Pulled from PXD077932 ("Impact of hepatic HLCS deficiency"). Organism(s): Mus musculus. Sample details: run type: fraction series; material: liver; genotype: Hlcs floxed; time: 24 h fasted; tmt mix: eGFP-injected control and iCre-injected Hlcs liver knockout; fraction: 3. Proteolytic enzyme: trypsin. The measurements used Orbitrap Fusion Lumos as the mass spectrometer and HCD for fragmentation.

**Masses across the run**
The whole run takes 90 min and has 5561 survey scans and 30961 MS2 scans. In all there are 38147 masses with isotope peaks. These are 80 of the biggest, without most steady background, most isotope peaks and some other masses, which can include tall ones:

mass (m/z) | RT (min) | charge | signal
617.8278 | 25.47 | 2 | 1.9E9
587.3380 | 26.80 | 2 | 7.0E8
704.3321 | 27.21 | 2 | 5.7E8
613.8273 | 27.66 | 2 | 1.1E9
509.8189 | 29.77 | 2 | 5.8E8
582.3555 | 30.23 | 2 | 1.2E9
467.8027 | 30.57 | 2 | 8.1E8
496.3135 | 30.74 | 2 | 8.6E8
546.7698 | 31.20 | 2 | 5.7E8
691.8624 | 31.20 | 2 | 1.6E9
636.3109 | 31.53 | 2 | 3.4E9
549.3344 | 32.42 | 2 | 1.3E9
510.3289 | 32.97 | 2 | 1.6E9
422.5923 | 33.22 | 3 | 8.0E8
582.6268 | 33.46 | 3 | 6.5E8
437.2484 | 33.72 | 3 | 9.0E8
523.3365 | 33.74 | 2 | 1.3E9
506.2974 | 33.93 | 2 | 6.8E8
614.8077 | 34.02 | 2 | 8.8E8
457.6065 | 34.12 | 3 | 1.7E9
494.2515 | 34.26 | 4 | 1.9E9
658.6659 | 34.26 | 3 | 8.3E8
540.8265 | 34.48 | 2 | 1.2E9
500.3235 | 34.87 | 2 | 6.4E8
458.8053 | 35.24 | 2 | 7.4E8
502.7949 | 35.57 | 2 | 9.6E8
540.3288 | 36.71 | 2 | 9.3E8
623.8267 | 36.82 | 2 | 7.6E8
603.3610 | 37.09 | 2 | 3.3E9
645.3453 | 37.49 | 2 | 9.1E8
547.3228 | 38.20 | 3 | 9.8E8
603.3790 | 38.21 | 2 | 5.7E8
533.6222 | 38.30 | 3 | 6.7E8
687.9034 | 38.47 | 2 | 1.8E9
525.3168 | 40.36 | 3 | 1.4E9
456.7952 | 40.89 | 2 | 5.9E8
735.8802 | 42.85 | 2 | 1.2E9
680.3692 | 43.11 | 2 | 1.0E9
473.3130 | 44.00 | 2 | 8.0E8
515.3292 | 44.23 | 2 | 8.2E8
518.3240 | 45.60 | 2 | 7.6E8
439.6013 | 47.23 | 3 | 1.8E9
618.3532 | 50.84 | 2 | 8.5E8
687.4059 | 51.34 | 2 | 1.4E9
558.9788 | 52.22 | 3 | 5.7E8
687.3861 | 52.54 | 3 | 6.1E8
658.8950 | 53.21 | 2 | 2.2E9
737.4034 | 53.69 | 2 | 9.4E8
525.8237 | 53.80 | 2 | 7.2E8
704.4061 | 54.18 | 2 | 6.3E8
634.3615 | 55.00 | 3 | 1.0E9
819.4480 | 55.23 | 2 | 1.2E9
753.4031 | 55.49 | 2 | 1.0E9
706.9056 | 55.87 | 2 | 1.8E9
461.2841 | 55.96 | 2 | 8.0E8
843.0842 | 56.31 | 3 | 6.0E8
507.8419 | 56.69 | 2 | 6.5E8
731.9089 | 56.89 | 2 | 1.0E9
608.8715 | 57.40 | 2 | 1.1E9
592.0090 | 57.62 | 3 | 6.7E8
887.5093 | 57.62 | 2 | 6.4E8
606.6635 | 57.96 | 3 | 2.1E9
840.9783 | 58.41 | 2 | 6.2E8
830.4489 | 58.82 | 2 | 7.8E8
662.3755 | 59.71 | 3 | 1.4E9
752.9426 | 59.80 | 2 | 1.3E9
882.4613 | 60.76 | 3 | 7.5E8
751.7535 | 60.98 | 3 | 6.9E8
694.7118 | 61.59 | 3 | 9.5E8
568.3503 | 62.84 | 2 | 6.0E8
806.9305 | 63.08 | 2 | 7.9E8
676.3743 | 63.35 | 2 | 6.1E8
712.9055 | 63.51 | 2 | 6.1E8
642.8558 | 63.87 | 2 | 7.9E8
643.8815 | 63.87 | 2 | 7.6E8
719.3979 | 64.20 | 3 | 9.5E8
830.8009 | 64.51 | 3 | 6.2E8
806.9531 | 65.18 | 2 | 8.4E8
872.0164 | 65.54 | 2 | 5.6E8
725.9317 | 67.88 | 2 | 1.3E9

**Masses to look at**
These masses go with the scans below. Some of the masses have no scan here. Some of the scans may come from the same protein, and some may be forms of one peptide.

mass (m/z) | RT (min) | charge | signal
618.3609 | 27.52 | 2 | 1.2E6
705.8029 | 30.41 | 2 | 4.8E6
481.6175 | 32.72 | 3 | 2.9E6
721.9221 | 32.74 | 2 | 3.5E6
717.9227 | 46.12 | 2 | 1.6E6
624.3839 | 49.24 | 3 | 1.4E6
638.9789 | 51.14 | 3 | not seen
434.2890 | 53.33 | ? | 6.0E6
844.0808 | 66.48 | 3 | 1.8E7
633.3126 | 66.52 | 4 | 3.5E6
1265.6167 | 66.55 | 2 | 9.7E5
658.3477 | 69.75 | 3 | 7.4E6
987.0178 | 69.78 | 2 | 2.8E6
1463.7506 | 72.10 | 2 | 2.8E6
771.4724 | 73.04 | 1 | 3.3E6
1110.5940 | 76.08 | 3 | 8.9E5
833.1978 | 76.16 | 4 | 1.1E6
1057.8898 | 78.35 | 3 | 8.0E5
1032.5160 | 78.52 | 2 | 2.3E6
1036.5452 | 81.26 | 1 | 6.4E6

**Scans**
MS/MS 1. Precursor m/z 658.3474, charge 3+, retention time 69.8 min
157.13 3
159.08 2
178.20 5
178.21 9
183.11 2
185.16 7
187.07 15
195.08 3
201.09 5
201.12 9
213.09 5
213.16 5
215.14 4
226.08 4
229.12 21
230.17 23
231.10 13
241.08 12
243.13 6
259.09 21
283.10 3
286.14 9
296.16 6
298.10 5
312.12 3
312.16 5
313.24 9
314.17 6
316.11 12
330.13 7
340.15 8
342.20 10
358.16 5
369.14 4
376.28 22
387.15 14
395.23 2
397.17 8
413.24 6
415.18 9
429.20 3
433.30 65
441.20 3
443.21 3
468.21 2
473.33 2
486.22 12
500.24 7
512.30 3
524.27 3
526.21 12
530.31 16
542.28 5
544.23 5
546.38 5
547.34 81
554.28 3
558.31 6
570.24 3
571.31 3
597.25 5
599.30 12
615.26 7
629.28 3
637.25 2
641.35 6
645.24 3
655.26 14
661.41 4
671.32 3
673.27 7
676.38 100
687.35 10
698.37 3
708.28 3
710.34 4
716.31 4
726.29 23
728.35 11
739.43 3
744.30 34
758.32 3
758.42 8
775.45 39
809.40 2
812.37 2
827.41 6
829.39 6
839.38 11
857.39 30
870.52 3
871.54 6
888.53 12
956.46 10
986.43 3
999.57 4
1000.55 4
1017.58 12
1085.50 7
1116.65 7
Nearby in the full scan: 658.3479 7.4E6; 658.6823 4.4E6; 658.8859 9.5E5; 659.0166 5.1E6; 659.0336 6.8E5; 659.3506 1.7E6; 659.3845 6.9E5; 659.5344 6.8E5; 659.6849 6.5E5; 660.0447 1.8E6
Fragment annotation: 159.08: int. GE-CO | 185.16: int. IV-CO | 187.07: int. GE | 201.09: int. EA | 201.12: int. EV-CO | 213.16: int. IV | 215.14: int. EL-CO | 229.12: int. EV | 230.17: cleaved tag | 231.10: a2 | 241.08: b2-H2O | 243.13: int. EL | 259.09: b2 | 286.14: int. EVG | 296.16: int. EAI-H2O | 298.10: int. GEE-H2O | 312.12: int. EEA-H2O | 314.17: int. EAI | 316.11: int. GEE | 330.13: int. EEA | 340.15: b3-H2O | 342.20: int. IVE | 358.16: b3 | 376.28: y1 | 387.15: int. GEEA | 397.17: b4-H2O | 413.24: int. EAIV | 415.18: b4 | 433.30: y2 | 443.21: int. EEAI | 526.21: b5-H2O | 530.31: y3-NH3 | 544.23: b5 | 547.34: y3 | 655.26: b6-H2O | 673.27: b6 | 676.38: y4 | 716.31: a7 | 726.29: b7-H2O | 744.30: b7 | 758.42: y5-NH3 | 775.45: y5 | 829.39: a8 | 839.38: b8-H2O | 857.39: b8 | 870.52: y6-H2O | 888.53: y6 | 956.46: b9 | 999.57: y7-H2O | 1000.55: y7-NH3 | 1017.58: y7 | 1085.50: b10 | 1116.65: y8
Best candidate: EEVGEEAIVELVENGK[TMT6plex] (0.99)

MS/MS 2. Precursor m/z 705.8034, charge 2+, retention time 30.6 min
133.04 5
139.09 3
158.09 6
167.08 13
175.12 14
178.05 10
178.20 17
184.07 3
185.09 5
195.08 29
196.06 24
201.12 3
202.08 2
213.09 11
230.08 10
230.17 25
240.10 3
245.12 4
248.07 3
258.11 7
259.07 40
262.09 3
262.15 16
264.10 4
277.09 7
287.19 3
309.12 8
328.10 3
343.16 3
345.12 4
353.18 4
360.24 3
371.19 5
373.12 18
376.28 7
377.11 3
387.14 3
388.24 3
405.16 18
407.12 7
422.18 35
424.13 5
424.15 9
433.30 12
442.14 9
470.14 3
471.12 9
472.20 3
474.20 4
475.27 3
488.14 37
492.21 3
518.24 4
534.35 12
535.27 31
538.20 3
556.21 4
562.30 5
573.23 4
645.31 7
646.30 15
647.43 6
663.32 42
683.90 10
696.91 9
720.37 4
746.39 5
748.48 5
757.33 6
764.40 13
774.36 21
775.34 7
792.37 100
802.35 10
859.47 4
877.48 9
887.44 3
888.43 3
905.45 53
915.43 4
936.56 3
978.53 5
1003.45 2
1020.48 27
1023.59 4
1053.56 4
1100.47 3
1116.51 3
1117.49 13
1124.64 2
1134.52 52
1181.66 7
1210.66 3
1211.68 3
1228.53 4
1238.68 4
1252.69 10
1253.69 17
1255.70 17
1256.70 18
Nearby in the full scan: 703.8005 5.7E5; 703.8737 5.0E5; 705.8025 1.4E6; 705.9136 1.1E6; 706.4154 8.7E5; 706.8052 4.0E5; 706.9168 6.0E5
Fragment annotation: 133.04: Imm-C(cam) | 158.09: y1-NH3 | 175.12: y1 | 202.08: int. ND-CO | 213.09: b2-CH4SO | 230.08: int. ND | 240.10: int. EQ-H2O | 245.12: y2-NH3 | 248.07: int. C[Carbamidomethyl]S | 258.11: int. EQ | 259.07: b2-H2O | 262.09: int. M[Oxidation]N | 262.15: y2 | 277.09: b2 | 343.16: int. NDI | 353.18: int. IEQ-H2O | 371.19: int. IEQ | 373.12: b3-H2O | 377.11: int. M[Oxidation]ND | 405.16: y3-NH3 | 422.18: y3 | 472.20: int. NDIE | 488.14: b4-H2O | 518.24: y4-NH3 | 535.27: y4 | 645.31: y5-H2O | 646.30: y5-NH3 | 663.32: y5 | 774.36: y6-H2O | 775.34: y6-NH3 | 792.37: y6 | 887.44: y7-H2O | 888.43: y7-NH3 | 905.45: y7 | 1003.45: y8-NH3 | 1020.48: y8 | 1116.51: y9-H2O | 1117.49: y9-NH3 | 1134.52: y9
Best candidate: EM[Oxidation]NDIEQIC[Carbamidomethyl]SR (0.99)

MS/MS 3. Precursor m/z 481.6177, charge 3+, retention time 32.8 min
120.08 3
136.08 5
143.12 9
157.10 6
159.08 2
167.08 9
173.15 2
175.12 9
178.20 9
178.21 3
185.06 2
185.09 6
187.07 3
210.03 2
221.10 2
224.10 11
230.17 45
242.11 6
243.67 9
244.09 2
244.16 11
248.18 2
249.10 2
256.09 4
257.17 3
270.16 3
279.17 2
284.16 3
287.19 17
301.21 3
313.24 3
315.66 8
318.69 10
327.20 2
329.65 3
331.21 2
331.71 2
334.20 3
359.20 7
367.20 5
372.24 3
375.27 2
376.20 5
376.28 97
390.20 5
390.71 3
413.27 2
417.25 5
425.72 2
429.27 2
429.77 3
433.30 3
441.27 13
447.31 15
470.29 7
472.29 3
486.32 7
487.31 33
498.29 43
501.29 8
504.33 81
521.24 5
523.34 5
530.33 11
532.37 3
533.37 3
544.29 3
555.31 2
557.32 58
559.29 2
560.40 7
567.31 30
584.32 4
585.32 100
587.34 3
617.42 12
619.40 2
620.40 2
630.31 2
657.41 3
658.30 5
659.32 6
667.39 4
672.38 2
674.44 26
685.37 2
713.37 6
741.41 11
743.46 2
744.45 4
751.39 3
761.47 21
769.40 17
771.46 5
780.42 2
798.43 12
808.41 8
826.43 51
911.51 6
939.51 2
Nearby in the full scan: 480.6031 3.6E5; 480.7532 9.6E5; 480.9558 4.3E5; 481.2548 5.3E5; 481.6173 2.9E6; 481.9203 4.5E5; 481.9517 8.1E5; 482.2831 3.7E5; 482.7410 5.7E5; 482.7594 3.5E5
Fragment annotation: 157.10: int. SP-CO | 167.08: int. SP-H2O | 185.09: int. SP | 224.10: int. GSP-H2O | 230.17: cleaved tag | 242.11: int. GSP | 244.16: y2-NH3^2 | 287.19: b1 | 376.28: y1 | 413.27: a3 | 429.77: y6^2 | 441.27: b3 | 470.29: a4 | 486.32: y2-H2O | 487.31: y2-NH3 | 498.29: b4 | 504.33: y2 | 557.32: a5 | 567.31: b5-H2O | 585.32: b5 | 617.42: y3 | 657.41: y4-NH3 | 674.44: y4 | 741.41: a7 | 743.46: y5-H2O | 744.45: y5-NH3 | 751.39: b7-H2O | 761.47: y5 | 769.40: b7 | 798.43: a8 | 808.41: b8-H2O | 826.43: b8 | 911.51: a9 | 939.51: b9
Best candidate: [TMT6plex]-GPGGSPSGLQK[TMT6plex] (0.99)
Likely also present: [TMT6plex]-AAEM[Oxidation]EHLLER/3 at m/z 481.92, with 175.12: y1 | 372.24: b2 | 417.25: y3 | 501.29: b3 | 530.33: y4 | 667.39: y5

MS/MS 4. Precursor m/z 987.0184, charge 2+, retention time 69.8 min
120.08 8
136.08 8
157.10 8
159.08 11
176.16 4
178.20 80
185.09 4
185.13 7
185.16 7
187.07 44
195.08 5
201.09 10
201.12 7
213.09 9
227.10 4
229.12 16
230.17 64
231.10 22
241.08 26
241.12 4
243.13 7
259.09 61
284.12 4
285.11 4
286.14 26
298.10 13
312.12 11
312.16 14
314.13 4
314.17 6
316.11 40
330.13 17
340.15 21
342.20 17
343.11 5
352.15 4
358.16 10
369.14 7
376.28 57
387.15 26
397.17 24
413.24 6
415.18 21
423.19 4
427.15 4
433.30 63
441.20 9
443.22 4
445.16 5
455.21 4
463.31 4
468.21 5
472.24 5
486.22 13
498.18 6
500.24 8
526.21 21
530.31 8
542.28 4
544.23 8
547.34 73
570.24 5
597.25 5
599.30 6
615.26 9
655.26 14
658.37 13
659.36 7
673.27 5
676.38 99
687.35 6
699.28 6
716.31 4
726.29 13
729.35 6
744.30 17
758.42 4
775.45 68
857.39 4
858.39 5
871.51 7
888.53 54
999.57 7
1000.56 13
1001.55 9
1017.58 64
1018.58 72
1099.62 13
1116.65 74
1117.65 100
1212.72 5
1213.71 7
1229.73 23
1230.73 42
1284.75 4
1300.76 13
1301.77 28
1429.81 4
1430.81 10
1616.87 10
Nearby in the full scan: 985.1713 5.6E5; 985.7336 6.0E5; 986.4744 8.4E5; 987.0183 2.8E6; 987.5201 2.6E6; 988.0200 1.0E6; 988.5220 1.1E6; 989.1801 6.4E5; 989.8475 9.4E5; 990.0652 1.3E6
Same neutral mass as scan 1, in a different charge state and at about the same time. The peaks in common include that scan's y1, y2, y3, y4, y5, y6, y7 and y8.
Fragment annotation: 157.10: int. VG | 159.08: int. GE-CO | 185.13: int. AI | 187.07: int. GE | 201.09: int. EA | 201.12: int. EV-CO | 229.12: int. EV | 230.17: cleaved tag | 231.10: a2 | 241.08: b2-H2O | 243.13: int. EL | 259.09: b2 | 286.14: int. EVG | 298.10: int. GEE-H2O | 312.12: int. EEA-H2O | 314.17: int. EAI | 316.11: int. GEE | 330.13: int. EEA | 340.15: b3-H2O | 342.20: int. IVE | 358.16: b3 | 376.28: y1 | 387.15: int. GEEA | 397.17: b4-H2O | 413.24: int. EAIV | 415.18: b4 | 433.30: y2 | 443.22: int. EEAI | 526.21: b5-H2O | 530.31: y3-NH3 | 544.23: b5 | 547.34: y3 | 655.26: b6-H2O | 658.37: y4-H2O | 659.36: y4-NH3 | 673.27: b6 | 676.38: y4 | 716.31: a7 | 726.29: b7-H2O | 744.30: b7 | 758.42: y5-NH3 | 775.45: y5 | 857.39: b8 | 871.51: y6-NH3 | 888.53: y6 | 999.57: y7-H2O | 1017.58: y7 | 1018.58: y7 13C | 1099.62: y8-NH3 | 1116.65: y8 | 1117.65: y8 13C | 1229.73: y9 | 1300.76: y10 | 1429.81: y11
Best candidate: EEVGEEAIVELVENGK[TMT6plex] (0.99)

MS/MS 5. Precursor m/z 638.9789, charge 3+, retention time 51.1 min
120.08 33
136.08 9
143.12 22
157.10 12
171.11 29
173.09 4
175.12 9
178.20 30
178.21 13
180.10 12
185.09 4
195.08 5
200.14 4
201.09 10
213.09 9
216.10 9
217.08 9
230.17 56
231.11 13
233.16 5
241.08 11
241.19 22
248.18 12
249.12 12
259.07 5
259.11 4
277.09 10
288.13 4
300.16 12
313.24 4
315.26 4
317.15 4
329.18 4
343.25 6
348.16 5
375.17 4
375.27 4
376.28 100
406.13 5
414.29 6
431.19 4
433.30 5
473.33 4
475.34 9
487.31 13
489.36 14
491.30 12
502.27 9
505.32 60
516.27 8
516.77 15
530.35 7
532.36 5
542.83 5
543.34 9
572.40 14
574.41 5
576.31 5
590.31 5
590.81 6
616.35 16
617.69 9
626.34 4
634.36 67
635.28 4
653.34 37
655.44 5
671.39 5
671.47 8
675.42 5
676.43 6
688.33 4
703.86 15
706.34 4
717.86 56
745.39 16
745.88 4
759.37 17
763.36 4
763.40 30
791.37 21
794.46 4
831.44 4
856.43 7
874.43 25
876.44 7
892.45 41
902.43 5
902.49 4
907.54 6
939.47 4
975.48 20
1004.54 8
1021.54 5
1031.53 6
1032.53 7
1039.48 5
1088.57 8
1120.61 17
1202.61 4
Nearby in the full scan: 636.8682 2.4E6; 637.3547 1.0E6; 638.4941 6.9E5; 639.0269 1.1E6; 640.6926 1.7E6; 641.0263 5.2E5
Fragment annotation: 120.08: Imm-F | 143.12: a2 | 171.11: b2 | 230.17: cleaved tag | 300.16: b3 | 317.15: int. TTN | 329.18: int. TNL | 348.16: int. AEF | 375.17: int. NLM[Oxidation] | 376.28: y1 | 406.13: int. M[Oxidation]EE | 487.31: y2-H2O | 505.32: y2 | 616.35: y3-H2O | 634.36: y3 | 745.39: y4-H2O | 763.36: b7 | 763.40: y4 | 874.43: y5-H2O | 876.44: b8 | 892.45: y5 | 975.48: y6-CH4SO | 1039.48: y6 | 1088.57: y7-CH4SO | 1202.61: y8-CH4SO
Best candidate: VAEFTTNLM[Oxidation]EEEEK[TMT6plex] (0.99)

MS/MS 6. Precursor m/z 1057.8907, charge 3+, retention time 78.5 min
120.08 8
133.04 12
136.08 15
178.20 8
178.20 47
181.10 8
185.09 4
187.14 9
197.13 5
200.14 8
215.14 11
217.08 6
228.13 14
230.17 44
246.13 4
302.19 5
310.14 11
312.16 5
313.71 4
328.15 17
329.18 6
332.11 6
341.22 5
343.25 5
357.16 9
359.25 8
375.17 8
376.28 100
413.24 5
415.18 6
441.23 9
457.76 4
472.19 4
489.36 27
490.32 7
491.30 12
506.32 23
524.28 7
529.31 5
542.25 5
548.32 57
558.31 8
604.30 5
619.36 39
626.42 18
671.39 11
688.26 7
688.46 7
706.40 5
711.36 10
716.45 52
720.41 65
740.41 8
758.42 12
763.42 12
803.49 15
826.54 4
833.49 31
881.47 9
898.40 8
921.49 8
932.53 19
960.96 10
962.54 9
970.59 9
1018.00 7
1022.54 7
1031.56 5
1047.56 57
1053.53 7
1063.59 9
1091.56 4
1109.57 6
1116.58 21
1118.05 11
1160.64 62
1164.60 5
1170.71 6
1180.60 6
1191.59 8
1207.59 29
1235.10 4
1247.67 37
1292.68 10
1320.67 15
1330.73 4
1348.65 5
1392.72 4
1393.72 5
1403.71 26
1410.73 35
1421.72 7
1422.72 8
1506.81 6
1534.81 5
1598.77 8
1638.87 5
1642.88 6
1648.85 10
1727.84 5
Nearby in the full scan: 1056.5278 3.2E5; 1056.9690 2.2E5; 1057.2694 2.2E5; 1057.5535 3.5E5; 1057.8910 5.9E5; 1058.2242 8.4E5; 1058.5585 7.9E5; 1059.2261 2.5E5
Fragment annotation: 120.08: Imm-F | 133.04: Imm-C(cam) | 136.08: Imm-Y | 185.09: int. SP | 187.14: int. LT-CO | 197.13: int. LT-H2O | 200.14: int. LN-CO | 215.14: int. LT | 217.08: int. SE | 228.13: int. LN | 230.17: cleaved tag | 310.14: int. PTE-H2O | 328.15: int. PTE | 329.18: int. TLN | 332.11: int. SED | 341.22: int. LNI | 343.25: b1 | 357.16: int. C[Carbamidomethyl]LT-H2O | 359.25: y1-NH3 | 375.17: int. C[Carbamidomethyl]LT | 376.28: y1 | 415.18: int. SPTE | 441.23: int. PTEI | 490.32: b2 | 491.30: y2 | 548.32: y3 | 619.36: y4 | 688.46: a4 | 716.45: b4 | 720.41: y5 | 803.49: b5 | 833.49: y6 | 932.53: b6 | 962.54: y7 | 1047.56: b7 | 1063.59: y8 | 1160.64: y9 | 1207.59: b8 | 1247.67: y10 | 1292.68: a9 | 1320.67: b9 | 1392.72: y11-H2O | 1393.72: a10 | 1403.71: b10-H2O | 1410.73: y11 | 1421.72: b10 | 1422.72: b10 13C | 1506.81: a11 | 1534.81: b11 | 1648.85: b12
Best candidate: [TMT6plex]-IFP[Oxidation]ISEDC[Carbamidomethyl]LTLNIYSPTEITAGDK[TMT6plex] (0.65)

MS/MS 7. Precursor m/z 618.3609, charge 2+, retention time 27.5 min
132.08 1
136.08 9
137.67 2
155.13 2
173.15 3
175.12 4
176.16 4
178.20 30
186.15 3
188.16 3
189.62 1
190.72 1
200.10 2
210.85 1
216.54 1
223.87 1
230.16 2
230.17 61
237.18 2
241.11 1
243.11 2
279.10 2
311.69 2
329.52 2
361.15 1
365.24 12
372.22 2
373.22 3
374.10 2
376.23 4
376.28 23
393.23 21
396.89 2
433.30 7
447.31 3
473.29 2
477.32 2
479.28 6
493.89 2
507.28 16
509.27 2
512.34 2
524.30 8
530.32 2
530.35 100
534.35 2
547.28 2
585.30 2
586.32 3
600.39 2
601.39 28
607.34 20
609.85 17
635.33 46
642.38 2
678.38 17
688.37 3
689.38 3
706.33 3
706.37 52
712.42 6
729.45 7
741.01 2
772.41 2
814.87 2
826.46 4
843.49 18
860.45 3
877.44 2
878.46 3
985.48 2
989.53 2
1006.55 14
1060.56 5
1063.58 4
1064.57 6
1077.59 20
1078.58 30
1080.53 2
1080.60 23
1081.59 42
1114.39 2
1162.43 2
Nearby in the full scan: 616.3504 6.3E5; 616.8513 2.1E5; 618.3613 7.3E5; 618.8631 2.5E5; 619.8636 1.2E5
Fragment annotation: 136.08: Imm-Y | 200.10: int. QA | 230.17: cleaved tag | 243.11: int. NQ | 365.24: a1 | 376.28: y1 | 393.23: b1 | 433.30: y2 | 479.28: a2 | 507.28: b2 | 512.34: y3-H2O | 530.35: y3 | 601.39: y4 | 607.34: a3 | 609.85: precursor-NH3^2 | 635.33: b3 | 678.38: a4 | 706.37: b4 | 712.42: y5-NH3 | 729.45: y5 | 826.46: y6-NH3 | 843.49: y6 | 860.45: b6
Best candidate: [TMT6plex]-YNQAPGK[TMT6plex] (0.99)

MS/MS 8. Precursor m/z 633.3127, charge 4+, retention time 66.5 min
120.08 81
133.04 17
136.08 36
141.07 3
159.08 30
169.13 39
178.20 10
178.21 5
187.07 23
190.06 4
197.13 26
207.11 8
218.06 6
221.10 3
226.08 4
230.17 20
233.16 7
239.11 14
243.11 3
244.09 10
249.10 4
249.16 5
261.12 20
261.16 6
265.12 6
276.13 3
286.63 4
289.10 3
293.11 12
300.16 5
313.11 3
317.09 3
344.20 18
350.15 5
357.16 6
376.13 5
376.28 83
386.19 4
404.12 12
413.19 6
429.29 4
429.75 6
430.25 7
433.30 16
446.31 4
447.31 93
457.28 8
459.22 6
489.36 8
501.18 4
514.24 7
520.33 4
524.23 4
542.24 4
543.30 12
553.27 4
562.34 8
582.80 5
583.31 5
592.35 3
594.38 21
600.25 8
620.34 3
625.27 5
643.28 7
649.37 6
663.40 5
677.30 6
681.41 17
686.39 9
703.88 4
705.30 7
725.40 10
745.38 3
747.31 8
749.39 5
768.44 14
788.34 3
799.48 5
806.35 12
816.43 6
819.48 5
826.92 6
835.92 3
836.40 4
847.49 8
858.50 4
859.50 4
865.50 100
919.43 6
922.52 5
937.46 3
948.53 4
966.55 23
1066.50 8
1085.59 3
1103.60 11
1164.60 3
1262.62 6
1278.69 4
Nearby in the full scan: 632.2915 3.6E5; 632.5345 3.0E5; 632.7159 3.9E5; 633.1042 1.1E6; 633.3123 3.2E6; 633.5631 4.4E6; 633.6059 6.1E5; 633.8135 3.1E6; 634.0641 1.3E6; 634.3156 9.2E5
Fragment annotation: 120.08: Imm-F | 133.04: Imm-C(cam) | 136.08: Imm-Y | 159.08: a2 | 169.13: int. PV-CO | 187.07: b2 | 190.06: int. GC[Carbamidomethyl]-CO | 197.13: int. PV | 218.06: int. GC[Carbamidomethyl] | 221.10: int. HT-H2O | 226.08: b3-H2O | 230.17: cleaved tag | 233.16: int. FL-CO | 239.11: int. HT | 244.09: b3 | 261.16: int. FL | 265.12: int. YE-CO | 276.13: int. FQ | 289.10: int. AGC[Carbamidomethyl] | 293.11: int. YE | 344.20: int. PVF | 357.16: int. C[Carbamidomethyl]PV | 376.13: a4 | 376.28: y1 | 404.12: b4 | 413.19: int. FQH | 447.31: y2 | 457.28: int. PVFL | 501.18: b5 | 514.24: int. FQHT | 542.24: int. EFQH | 543.30: y8-H2O^2 | 553.27: int. FLYE | 594.38: y3 | 600.25: b6 | 620.34: int. PVFLY | 663.40: y4-H2O | 681.41: y4 | 745.38: y11-H2O^2 | 747.31: b7 | 749.39: int. PVFLYE | 768.44: y5 | 826.92: y12-H2O^2 | 835.92: y12^2 | 847.49: y6-H2O | 865.50: y6 | 948.53: y7-H2O | 966.55: y7 | 1085.59: y8-H2O | 1103.60: y8
Best candidate: DAGC[Carbamidomethyl]PVFLYEFQHTPSSFAK[TMT6plex] (0.99)

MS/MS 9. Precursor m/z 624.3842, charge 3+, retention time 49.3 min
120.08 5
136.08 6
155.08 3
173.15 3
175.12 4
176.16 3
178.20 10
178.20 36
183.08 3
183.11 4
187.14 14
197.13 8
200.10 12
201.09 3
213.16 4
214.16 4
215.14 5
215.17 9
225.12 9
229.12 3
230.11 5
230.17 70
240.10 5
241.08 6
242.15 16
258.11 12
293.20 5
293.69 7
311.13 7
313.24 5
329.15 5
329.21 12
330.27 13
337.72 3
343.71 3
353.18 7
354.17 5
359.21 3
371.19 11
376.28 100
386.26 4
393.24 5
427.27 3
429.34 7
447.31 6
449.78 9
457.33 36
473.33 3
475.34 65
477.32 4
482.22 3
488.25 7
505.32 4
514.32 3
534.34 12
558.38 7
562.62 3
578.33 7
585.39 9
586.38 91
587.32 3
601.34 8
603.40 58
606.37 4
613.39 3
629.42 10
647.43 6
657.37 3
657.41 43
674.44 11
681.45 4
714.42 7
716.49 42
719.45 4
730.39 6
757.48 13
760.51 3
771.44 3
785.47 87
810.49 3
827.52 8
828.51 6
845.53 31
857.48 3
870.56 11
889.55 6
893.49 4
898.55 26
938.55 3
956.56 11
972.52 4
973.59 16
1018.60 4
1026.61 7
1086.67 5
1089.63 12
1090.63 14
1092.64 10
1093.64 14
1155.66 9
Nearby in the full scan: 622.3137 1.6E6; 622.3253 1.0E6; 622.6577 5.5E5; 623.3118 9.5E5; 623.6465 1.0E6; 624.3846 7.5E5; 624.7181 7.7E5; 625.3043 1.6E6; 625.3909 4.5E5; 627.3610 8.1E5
Fragment annotation: 183.08: int. EA-H2O | 200.10: int. AQ | 201.09: int. EA | 214.16: int. QL-CO | 229.12: int. VE | 230.11: int. QE-CO | 230.17: cleaved tag | 240.10: int. QE-H2O | 242.15: int. QL | 258.11: int. QE | 293.69: b3^2 | 311.13: int. EAQ-H2O | 329.15: int. EAQ | 329.21: b4^2 | 330.27: a1 | 353.18: int. LQE-H2O | 371.19: int. LQE | 376.28: y1 | 393.24: b5^2 | 429.34: a2 | 449.78: b6^2 | 457.33: b2 | 475.34: y2 | 558.38: a3 | 578.33: b8^2 | 585.39: y3-H2O | 586.38: b3 | 603.40: y3 | 629.42: a4 | 657.41: b4 | 716.49: y4 | 757.48: a5 | 785.47: b5 | 827.52: y5-H2O | 828.51: y5-NH3 | 845.53: y5 | 870.56: a6 | 898.55: b6 | 956.56: y6-NH3 | 973.59: y6 | 1026.61: b7 | 1086.67: y7 | 1155.66: b8
Best candidate: K[TMT6plex]VEAQLQELQVK[TMT6plex] (0.99)

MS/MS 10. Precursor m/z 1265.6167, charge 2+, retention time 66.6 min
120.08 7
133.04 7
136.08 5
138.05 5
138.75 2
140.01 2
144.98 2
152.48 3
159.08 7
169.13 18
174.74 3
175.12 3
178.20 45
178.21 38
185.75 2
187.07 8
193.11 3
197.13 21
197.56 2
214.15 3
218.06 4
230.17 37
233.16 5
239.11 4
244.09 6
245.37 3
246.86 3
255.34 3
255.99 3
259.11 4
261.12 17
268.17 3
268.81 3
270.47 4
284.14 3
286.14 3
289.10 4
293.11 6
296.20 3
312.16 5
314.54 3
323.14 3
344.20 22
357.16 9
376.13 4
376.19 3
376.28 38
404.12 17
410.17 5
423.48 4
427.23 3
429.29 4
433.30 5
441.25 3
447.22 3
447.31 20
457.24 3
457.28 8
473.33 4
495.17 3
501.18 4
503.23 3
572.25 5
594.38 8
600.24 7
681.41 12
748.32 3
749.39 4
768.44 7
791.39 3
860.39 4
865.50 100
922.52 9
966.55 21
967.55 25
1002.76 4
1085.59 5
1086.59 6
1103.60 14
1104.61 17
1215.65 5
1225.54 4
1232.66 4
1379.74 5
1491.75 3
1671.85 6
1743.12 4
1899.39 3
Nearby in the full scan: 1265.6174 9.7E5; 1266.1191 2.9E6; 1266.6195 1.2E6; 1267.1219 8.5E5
Same neutral mass as scan 8, in a different charge state and at about the same time. The peaks in common include scan 8's y1, y2, y3, y4, y5, y6, y7 and y8.
Fragment annotation: 120.08: Imm-F | 133.04: Imm-C(cam) | 136.08: Imm-Y | 159.08: a2 | 187.07: b2 | 230.17: cleaved tag | 244.09: b3 | 286.14: int. TPS | 289.10: int. AGC[Carbamidomethyl] | 344.20: int. PVF | 357.16: int. C[Carbamidomethyl]PV | 376.13: a4 | 376.28: y1 | 404.12: b4 | 447.31: y2 | 457.28: int. PVFL | 501.18: b5 | 572.25: a6 | 594.38: y3 | 600.24: b6 | 681.41: y4 | 749.39: int. PVFLYE | 768.44: y5 | 860.39: b8 | 865.50: y6 | 966.55: y7 | 967.55: y7 13C | 1085.59: y8-H2O | 1086.59: y8-H2O 13C | 1103.60: y8 | 1104.61: y8 13C
Best candidate: DAGC[Carbamidomethyl]PVFLYEFQHTPSSFAK[TMT6plex] (0.99)

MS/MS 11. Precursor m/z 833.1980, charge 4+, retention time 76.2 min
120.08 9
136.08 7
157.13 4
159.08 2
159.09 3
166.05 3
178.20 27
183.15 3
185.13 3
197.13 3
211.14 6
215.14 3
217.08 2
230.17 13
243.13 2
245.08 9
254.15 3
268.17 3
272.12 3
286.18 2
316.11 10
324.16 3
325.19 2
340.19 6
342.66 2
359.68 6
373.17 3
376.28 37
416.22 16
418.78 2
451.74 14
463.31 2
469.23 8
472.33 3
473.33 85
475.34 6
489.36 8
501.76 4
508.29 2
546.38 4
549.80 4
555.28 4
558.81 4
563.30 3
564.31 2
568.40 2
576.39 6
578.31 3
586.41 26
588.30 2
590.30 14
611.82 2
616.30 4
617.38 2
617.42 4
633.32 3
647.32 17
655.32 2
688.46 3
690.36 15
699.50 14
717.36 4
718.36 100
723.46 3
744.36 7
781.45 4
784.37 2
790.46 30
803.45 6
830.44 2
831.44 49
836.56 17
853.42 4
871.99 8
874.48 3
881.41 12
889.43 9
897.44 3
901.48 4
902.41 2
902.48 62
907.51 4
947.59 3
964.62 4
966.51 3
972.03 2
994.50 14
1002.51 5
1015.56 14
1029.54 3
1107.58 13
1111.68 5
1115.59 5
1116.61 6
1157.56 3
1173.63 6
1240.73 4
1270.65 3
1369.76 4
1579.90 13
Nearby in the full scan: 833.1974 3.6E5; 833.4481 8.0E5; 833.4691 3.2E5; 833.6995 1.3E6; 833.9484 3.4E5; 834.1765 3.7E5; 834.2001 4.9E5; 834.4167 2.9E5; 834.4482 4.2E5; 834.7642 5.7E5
Fragment annotation: 120.08: Imm-F | 136.08: Imm-Y | 157.13: int. AI-CO | 159.08: int. GT | 183.15: int. PL-CO | 185.13: int. AI | 197.13: int. LT-H2O | 211.14: int. PL | 215.14: int. LT | 217.08: int. TD | 230.17: cleaved tag | 243.13: int. LE | 245.08: int. DE | 268.17: int. ALT-H2O | 272.12: int. GVD | 286.18: int. ALT | 316.11: int. DEA | 340.19: int. PLE | 373.17: int. TGVD | 376.28: y1 | 418.78: y5^2 | 469.23: int. PLEE | 473.33: y2 | 568.40: y3-H2O | 586.41: y3 | 590.30: b4 | 616.30: int. PLEEF | 647.32: b5 | 690.36: a6 | 699.50: y4 | 718.36: b6 | 744.36: int. PLEEFQ | 781.45: y11-H2O^2 | 790.46: y11^2 | 803.45: a7 | 831.44: b7 | 836.56: y5 | 871.99: y12^2 | 874.48: a8 | 902.48: b8 | 907.51: y13^2 | 947.59: y6-NH3 | 964.62: y6 | 972.03: y14^2 | 1015.56: b9 | 1029.54: y15^2 | 1107.58: y17^2 | 1111.68: y7 | 1116.61: b10 | 1173.63: b11 | 1240.73: y8 | 1369.76: y9 | 1579.90: y11
Best candidate: [TMT6plex]-SGTDGAIALTGVDEAYPLEEFQHLLPK[TMT6plex] (0.99)

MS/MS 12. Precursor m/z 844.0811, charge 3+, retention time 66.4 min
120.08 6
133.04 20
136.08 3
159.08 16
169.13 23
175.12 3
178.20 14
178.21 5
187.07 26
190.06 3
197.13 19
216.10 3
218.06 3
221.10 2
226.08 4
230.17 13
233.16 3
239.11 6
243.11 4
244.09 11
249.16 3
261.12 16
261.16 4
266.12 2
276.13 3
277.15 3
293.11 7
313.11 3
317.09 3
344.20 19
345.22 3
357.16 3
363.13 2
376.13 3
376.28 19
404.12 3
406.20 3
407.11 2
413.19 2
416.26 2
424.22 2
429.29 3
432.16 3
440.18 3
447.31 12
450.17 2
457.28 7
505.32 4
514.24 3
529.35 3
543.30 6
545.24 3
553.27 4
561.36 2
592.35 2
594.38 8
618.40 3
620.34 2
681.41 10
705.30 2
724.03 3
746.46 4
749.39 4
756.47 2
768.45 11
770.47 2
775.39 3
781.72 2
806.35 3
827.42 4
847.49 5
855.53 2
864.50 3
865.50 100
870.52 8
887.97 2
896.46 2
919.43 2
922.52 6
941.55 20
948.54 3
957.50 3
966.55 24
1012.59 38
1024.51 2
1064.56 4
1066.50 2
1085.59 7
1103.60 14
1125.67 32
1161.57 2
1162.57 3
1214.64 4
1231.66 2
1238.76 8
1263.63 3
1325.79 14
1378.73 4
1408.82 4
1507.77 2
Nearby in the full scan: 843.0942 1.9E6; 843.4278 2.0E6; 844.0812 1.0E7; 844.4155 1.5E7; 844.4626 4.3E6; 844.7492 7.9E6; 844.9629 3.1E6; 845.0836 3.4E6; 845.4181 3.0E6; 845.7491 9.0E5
Same neutral mass as scan 8, at another charge and at about the same time. Shared peaks include scan 8's y1, y2, y3, y4, y5, y6, y7 and y8.
Fragment annotation: 120.08: Imm-F | 133.04: Imm-C(cam) | 136.08: Imm-Y | 159.08: a2 | 169.13: int. PV-CO | 187.07: b2 | 190.06: int. GC[Carbamidomethyl]-CO | 197.13: int. PV | 216.10: a3 | 218.06: int. GC[Carbamidomethyl] | 221.10: int. HT-H2O | 226.08: b3-H2O | 230.17: cleaved tag | 233.16: int. FL-CO | 239.11: int. HT | 244.09: b3 | 249.16: int. LY-CO | 261.16: int. FL | 266.12: int. QH | 276.13: int. FQ | 277.15: int. LY | 293.11: int. YE | 344.20: int. PVF | 357.16: int. C[Carbamidomethyl]PV | 376.13: a4 | 376.28: y1 | 404.12: b4 | 406.20: int. LYE | 413.19: int. FQH | 424.22: int. FLY | 440.18: int. YEF | 447.31: y2 | 457.28: int. PVFL | 514.24: int. FQHT | 543.30: y8-H2O^2 | 553.27: int. FLYE | 594.38: y3 | 620.34: int. PVFLY | 681.41: y4 | 749.39: int. PVFLYE | 768.45: y5 | 847.49: y6-H2O | 865.50: y6 | 948.54: y7-H2O | 966.55: y7 | 1085.59: y8-H2O | 1103.60: y8 | 1214.64: y9-NH3 | 1231.66: y9 | 1378.73: y10 | 1507.77: y11
Best candidate: DAGC[Carbamidomethyl]PVFLYEFQHTPSSFAK[TMT6plex] (0.99)

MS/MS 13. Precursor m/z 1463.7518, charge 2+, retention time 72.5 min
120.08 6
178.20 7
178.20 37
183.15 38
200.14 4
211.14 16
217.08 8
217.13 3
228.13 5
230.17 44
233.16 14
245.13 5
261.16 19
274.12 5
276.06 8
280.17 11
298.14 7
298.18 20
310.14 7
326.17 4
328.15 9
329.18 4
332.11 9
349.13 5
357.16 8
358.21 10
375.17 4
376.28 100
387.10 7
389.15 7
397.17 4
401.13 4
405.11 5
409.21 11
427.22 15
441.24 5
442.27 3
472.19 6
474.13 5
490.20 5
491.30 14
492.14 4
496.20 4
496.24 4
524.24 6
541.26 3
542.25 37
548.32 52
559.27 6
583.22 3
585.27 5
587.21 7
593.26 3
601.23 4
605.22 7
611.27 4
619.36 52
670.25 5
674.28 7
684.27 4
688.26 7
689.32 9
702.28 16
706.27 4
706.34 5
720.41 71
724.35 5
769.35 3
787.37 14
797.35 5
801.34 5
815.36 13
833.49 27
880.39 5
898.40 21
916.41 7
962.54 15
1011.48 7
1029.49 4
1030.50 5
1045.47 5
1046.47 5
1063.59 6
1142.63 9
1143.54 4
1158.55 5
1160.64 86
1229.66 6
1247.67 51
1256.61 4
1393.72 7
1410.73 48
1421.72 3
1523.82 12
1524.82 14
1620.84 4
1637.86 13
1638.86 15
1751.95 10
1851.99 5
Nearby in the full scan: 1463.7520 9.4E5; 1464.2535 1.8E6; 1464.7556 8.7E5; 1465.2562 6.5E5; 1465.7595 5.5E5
Fragment annotation: 120.08: Imm-F | 183.15: int. PI-CO | 200.14: int. LN-CO | 211.14: int. PI | 217.08: int. SE | 217.13: int. FP-CO | 228.13: int. LN | 230.17: cleaved tag | 233.16: a2 | 245.13: int. FP | 261.16: b2 | 274.12: int. C[Carbamidomethyl]L | 276.06: int. DC[Carbamidomethyl] | 280.17: int. PIS-H2O | 298.18: int. PIS | 310.14: int. PTE-H2O | 328.15: int. PTE | 329.18: int. TLN | 332.11: int. SED | 357.16: int. C[Carbamidomethyl]LT-H2O | 358.21: b3 | 375.17: int. C[Carbamidomethyl]LT | 376.28: y1 | 387.10: int. EDC[Carbamidomethyl]-H2O | 389.15: int. DC[Carbamidomethyl]L | 405.11: int. EDC[Carbamidomethyl] | 427.22: int. PISE | 441.24: int. PTEI | 442.27: int. LTLN | 490.20: int. DC[Carbamidomethyl]LT | 491.30: y2 | 492.14: int. SEDC[Carbamidomethyl] | 542.25: int. PISED | 548.32: y3 | 619.36: y4 | 702.28: int. PISEDC[Carbamidomethyl] | 720.41: y5 | 833.49: y6 | 962.54: y7 | 1063.59: y8 | 1142.63: y9-H2O | 1158.55: b10-H2O | 1160.64: y9 | 1229.66: y10-H2O | 1247.67: y10 | 1410.73: y11 | 1523.82: y12 | 1524.82: y12 13C | 1620.84: y13-NH3 | 1637.86: y13 | 1638.86: y13 13C | 1851.99: y15
Best candidate: IFPISEDC[Carbamidomethyl]LTLNIYSPTEITAGDK[TMT6plex] (0.99)

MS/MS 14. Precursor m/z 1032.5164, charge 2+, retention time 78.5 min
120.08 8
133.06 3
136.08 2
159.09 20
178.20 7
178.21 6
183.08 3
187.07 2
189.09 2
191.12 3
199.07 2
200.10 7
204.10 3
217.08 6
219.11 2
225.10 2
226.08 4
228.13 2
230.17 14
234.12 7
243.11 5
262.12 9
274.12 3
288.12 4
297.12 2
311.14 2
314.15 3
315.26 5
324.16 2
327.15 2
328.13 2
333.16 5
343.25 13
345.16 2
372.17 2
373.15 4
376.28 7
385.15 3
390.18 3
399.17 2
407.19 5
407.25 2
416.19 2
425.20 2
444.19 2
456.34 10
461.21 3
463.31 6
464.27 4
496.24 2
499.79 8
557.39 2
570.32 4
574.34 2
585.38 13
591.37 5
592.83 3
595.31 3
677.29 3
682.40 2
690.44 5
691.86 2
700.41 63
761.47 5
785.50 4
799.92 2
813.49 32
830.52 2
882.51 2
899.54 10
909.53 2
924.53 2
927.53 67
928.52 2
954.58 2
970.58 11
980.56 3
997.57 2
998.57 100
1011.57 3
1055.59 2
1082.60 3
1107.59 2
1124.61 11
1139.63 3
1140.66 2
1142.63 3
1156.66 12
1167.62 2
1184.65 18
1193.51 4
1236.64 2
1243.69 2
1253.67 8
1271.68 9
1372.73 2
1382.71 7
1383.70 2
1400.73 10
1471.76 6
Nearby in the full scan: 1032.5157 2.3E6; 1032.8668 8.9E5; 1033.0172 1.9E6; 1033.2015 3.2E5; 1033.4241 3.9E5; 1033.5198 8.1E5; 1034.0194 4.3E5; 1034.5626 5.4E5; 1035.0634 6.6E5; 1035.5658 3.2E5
Fragment annotation: 120.08: Imm-F | 133.06: y1 | 159.09: Imm-W | 187.07: y2-NH3 | 189.09: int. SE-CO | 191.12: int. FA-CO | 199.07: int. SE-H2O | 200.10: int. AQ | 204.10: y2 | 217.08: int. SE | 219.11: int. FA | 228.13: int. LN | 230.17: cleaved tag | 234.12: int. NF-CO | 243.11: int. QN | 262.12: int. NF | 274.12: int. WS | 288.12: int. SEA | 314.15: int. AQN | 315.26: a1 | 327.15: int. AWS-H2O | 333.16: y3-H2O | 343.25: b1 | 345.16: int. AWS | 372.17: int. NAW | 390.18: int. QNF | 456.34: b2 | 461.21: int. AQNF | 557.39: a3 | 585.38: b3 | 682.40: b4-H2O | 700.41: b4 | 785.50: a5 | 813.49: b5 | 899.54: a6 | 909.53: b6-H2O | 927.53: b6 | 970.58: a7 | 980.56: b7-H2O | 998.57: b7 | 1156.66: a8 | 1167.62: b8-NH3 | 1184.65: b8 | 1243.69: a9 | 1253.67: b9-H2O | 1271.68: b9 | 1372.73: a10 | 1382.71: b10-H2O | 1383.70: b10-NH3 | 1400.73: b10 | 1471.76: b11
Best candidate: [TMT6plex]-ILEDLNAWSEAQNFAN (0.99)

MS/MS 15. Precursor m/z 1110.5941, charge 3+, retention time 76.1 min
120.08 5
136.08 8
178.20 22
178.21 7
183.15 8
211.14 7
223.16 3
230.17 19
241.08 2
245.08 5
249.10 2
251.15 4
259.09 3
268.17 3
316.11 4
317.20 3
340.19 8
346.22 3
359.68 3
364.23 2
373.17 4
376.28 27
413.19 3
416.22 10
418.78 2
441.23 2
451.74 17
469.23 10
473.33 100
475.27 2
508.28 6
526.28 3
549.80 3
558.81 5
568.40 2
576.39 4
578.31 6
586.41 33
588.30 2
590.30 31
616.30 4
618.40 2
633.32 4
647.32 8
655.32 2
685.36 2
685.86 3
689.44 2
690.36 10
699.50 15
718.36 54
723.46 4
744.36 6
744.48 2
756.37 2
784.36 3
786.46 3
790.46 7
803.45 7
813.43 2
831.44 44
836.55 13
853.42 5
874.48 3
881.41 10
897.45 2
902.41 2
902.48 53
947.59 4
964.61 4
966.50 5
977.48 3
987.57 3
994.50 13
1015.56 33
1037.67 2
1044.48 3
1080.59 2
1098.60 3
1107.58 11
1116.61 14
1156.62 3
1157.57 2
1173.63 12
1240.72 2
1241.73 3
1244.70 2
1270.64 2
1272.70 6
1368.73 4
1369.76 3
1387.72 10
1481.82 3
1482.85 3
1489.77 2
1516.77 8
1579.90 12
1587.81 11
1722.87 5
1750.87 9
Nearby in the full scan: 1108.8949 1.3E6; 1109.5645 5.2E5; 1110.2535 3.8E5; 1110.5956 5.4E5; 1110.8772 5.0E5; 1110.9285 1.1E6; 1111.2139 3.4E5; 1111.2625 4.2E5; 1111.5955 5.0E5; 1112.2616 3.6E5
The same neutral mass as scan 11, at another charge and at about the same time. The peaks in common include scan 11's y5, y5^2, y6, y8, y9, y11, y11^2 and y17^2.
Fragment annotation: 120.08: Imm-F | 136.08: Imm-Y | 183.15: int. PL-CO | 211.14: int. PL | 223.16: int. HL-CO | 230.17: cleaved tag | 241.08: int. EE-H2O | 245.08: int. DE | 251.15: int. HL | 259.09: int. EE | 316.11: int. DEA | 317.20: b1 | 340.19: int. PLE | 364.23: int. HLL | 373.17: int. TGVD | 376.28: y1 | 413.19: int. FQH | 418.78: y5^2 | 469.23: int. PLEE | 473.33: y2 | 475.27: b3 | 526.28: int. FQHL | 568.40: y3-H2O | 586.41: y3 | 590.30: b4 | 616.30: int. PLEEF | 647.32: b5 | 690.36: a6 | 699.50: y4 | 718.36: b6 | 744.36: int. PLEEFQ | 790.46: y11^2 | 803.45: a7 | 813.43: b7-H2O | 831.44: b7 | 836.55: y5 | 874.48: a8 | 902.48: b8 | 947.59: y6-NH3 | 964.61: y6 | 987.57: a9 | 1015.56: b9 | 1098.60: b10-H2O | 1107.58: y17^2 | 1116.61: b10 | 1173.63: b11 | 1240.72: y8 | 1241.73: y8 13C | 1244.70: a12 | 1272.70: b12 | 1369.76: y9 | 1387.72: b13 | 1482.85: y10 | 1516.77: b14 | 1579.90: y11 | 1587.81: b15 | 1722.87: a16 | 1750.87: b16
Best candidate: [TMT6plex]-SGTDGAIALTGVDEAYPLEEFQHLLPK[TMT6plex] (0.99)

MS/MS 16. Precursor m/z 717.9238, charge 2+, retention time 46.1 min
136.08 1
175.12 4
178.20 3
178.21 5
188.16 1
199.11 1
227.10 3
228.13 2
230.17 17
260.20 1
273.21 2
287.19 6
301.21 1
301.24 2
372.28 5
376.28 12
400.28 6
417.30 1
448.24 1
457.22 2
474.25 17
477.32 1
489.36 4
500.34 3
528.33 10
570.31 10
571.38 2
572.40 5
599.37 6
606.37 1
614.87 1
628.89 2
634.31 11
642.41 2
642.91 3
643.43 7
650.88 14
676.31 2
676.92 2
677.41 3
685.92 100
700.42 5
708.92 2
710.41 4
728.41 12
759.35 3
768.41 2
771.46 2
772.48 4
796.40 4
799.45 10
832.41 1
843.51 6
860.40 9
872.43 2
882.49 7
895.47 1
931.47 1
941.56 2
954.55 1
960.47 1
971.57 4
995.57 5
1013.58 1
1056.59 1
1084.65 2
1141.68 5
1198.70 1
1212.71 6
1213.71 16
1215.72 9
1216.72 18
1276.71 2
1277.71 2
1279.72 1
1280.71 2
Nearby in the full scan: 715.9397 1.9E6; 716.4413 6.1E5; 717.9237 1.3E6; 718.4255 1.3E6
Fragment annotation: 230.17: cleaved tag | 287.19: b1 | 372.28: a2 | 376.28: y1 | 400.28: b2 | 489.36: y2 | 500.34: a3 | 528.33: b3 | 571.38: a4 | 572.40: y3-CH4SO | 599.37: b4 | 643.43: y4-CH4SO | 685.92: precursor-CH4SO^2 | 700.42: a5 | 708.92: precursor-H2O^2 | 728.41: b5 | 771.46: a6 | 772.48: y5-CH4SO | 799.45: b6 | 843.51: y6-CH4SO | 882.49: b7-CH4SO | 971.57: y7-CH4SO | 995.57: b8-CH4SO | 1084.65: y8-CH4SO
Best candidate: [TMT6plex]-GLQAEAM[Oxidation]LK[TMT6plex] (0.99)
Likely also present: [TMT6plex]-AM[Oxidation]ADPEVQQIM[Oxidation]SDPAMR/3 at m/z 717.67, with 175.12: y1 | 448.24: b2 | 474.25: y4 | 634.31: b4 | 676.31: y6 | 860.40: b6

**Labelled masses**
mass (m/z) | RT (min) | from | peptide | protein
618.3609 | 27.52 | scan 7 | [TMT6plex]-YNQAPGK[TMT6plex] | Gbp2
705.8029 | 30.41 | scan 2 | EM[Oxidation]NDIEQIC[Carbamidomethyl]SR | Xpnpep3
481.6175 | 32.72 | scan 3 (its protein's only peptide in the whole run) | [TMT6plex]-GPGGSPSGLQK[TMT6plex] | Ppp1r14a (rests on one peptide)
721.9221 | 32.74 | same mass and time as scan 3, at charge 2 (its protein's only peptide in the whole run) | [TMT6plex]-GPGGSPSGLQK[TMT6plex] | Ppp1r14a (rests on one peptide)
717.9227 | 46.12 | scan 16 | [TMT6plex]-GLQAEAM[Oxidation]LK[TMT6plex] | Gbp2
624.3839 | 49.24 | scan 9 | K[TMT6plex]VEAQLQELQVK[TMT6plex] | Myh9
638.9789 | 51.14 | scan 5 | VAEFTTNLM[Oxidation]EEEEK[TMT6plex] | Myh9
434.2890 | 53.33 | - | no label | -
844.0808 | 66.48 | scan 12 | DAGC[Carbamidomethyl]PVFLYEFQHTPSSFAK[TMT6plex] | Ces3a (or a close relative)
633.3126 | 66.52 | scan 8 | DAGC[Carbamidomethyl]PVFLYEFQHTPSSFAK[TMT6plex] | Ces3a (or a close relative)
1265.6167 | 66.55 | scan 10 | DAGC[Carbamidomethyl]PVFLYEFQHTPSSFAK[TMT6plex] | Ces3a (or a close relative)
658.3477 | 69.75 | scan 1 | EEVGEEAIVELVENGK[TMT6plex] | Myh9
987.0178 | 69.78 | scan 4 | EEVGEEAIVELVENGK[TMT6plex] | Myh9
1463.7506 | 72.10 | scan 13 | IFPISEDC[Carbamidomethyl]LTLNIYSPTEITAGDK[TMT6plex] | Ces3a (or a close relative)
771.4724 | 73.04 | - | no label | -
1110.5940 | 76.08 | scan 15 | [TMT6plex]-SGTDGAIALTGVDEAYPLEEFQHLLPK[TMT6plex] | Xpnpep3
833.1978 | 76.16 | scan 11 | [TMT6plex]-SGTDGAIALTGVDEAYPLEEFQHLLPK[TMT6plex] | Xpnpep3
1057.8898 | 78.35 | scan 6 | [TMT6plex]-IFP[Oxidation]ISEDC[Carbamidomethyl]LTLNIYSPTEITAGDK[TMT6plex] (uncertain) | Ces3a (or a close relative), if the peptide is right
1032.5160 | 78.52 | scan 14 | [TMT6plex]-ILEDLNAWSEAQNFAN | Ces3a
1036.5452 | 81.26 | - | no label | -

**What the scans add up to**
- Scans 1, 4, 5 and 9: 3 peptides of Myosin-9 (Myh9, Q8VDD5). These scans cover residues 48-63, 1001-1014 and 1249-1260 of its 1960 residues.
- Scans 2, 11 and 15: 2 peptides of Xaa-Pro aminopeptidase 3 (Xpnpep3, B7ZMP1). These scans cover residues 168-194 and 494-504 of its 506 residues.
- Scans 7 and 16: 2 peptides of Guanylate-binding protein 2 (Gbp2, Q9Z0E6). These scans cover residues 445-460 of its 589 residues.
- Scans 8, 10, 12, 13 and 14: 3 peptides of Carboxylesterase 3A (Ces3a, Q63880). These scans cover residues 120-143, 265-280 and 431-450 of its 571 residues. 2 of the peptides could also come from a close relative. Scan 6 may belong here too.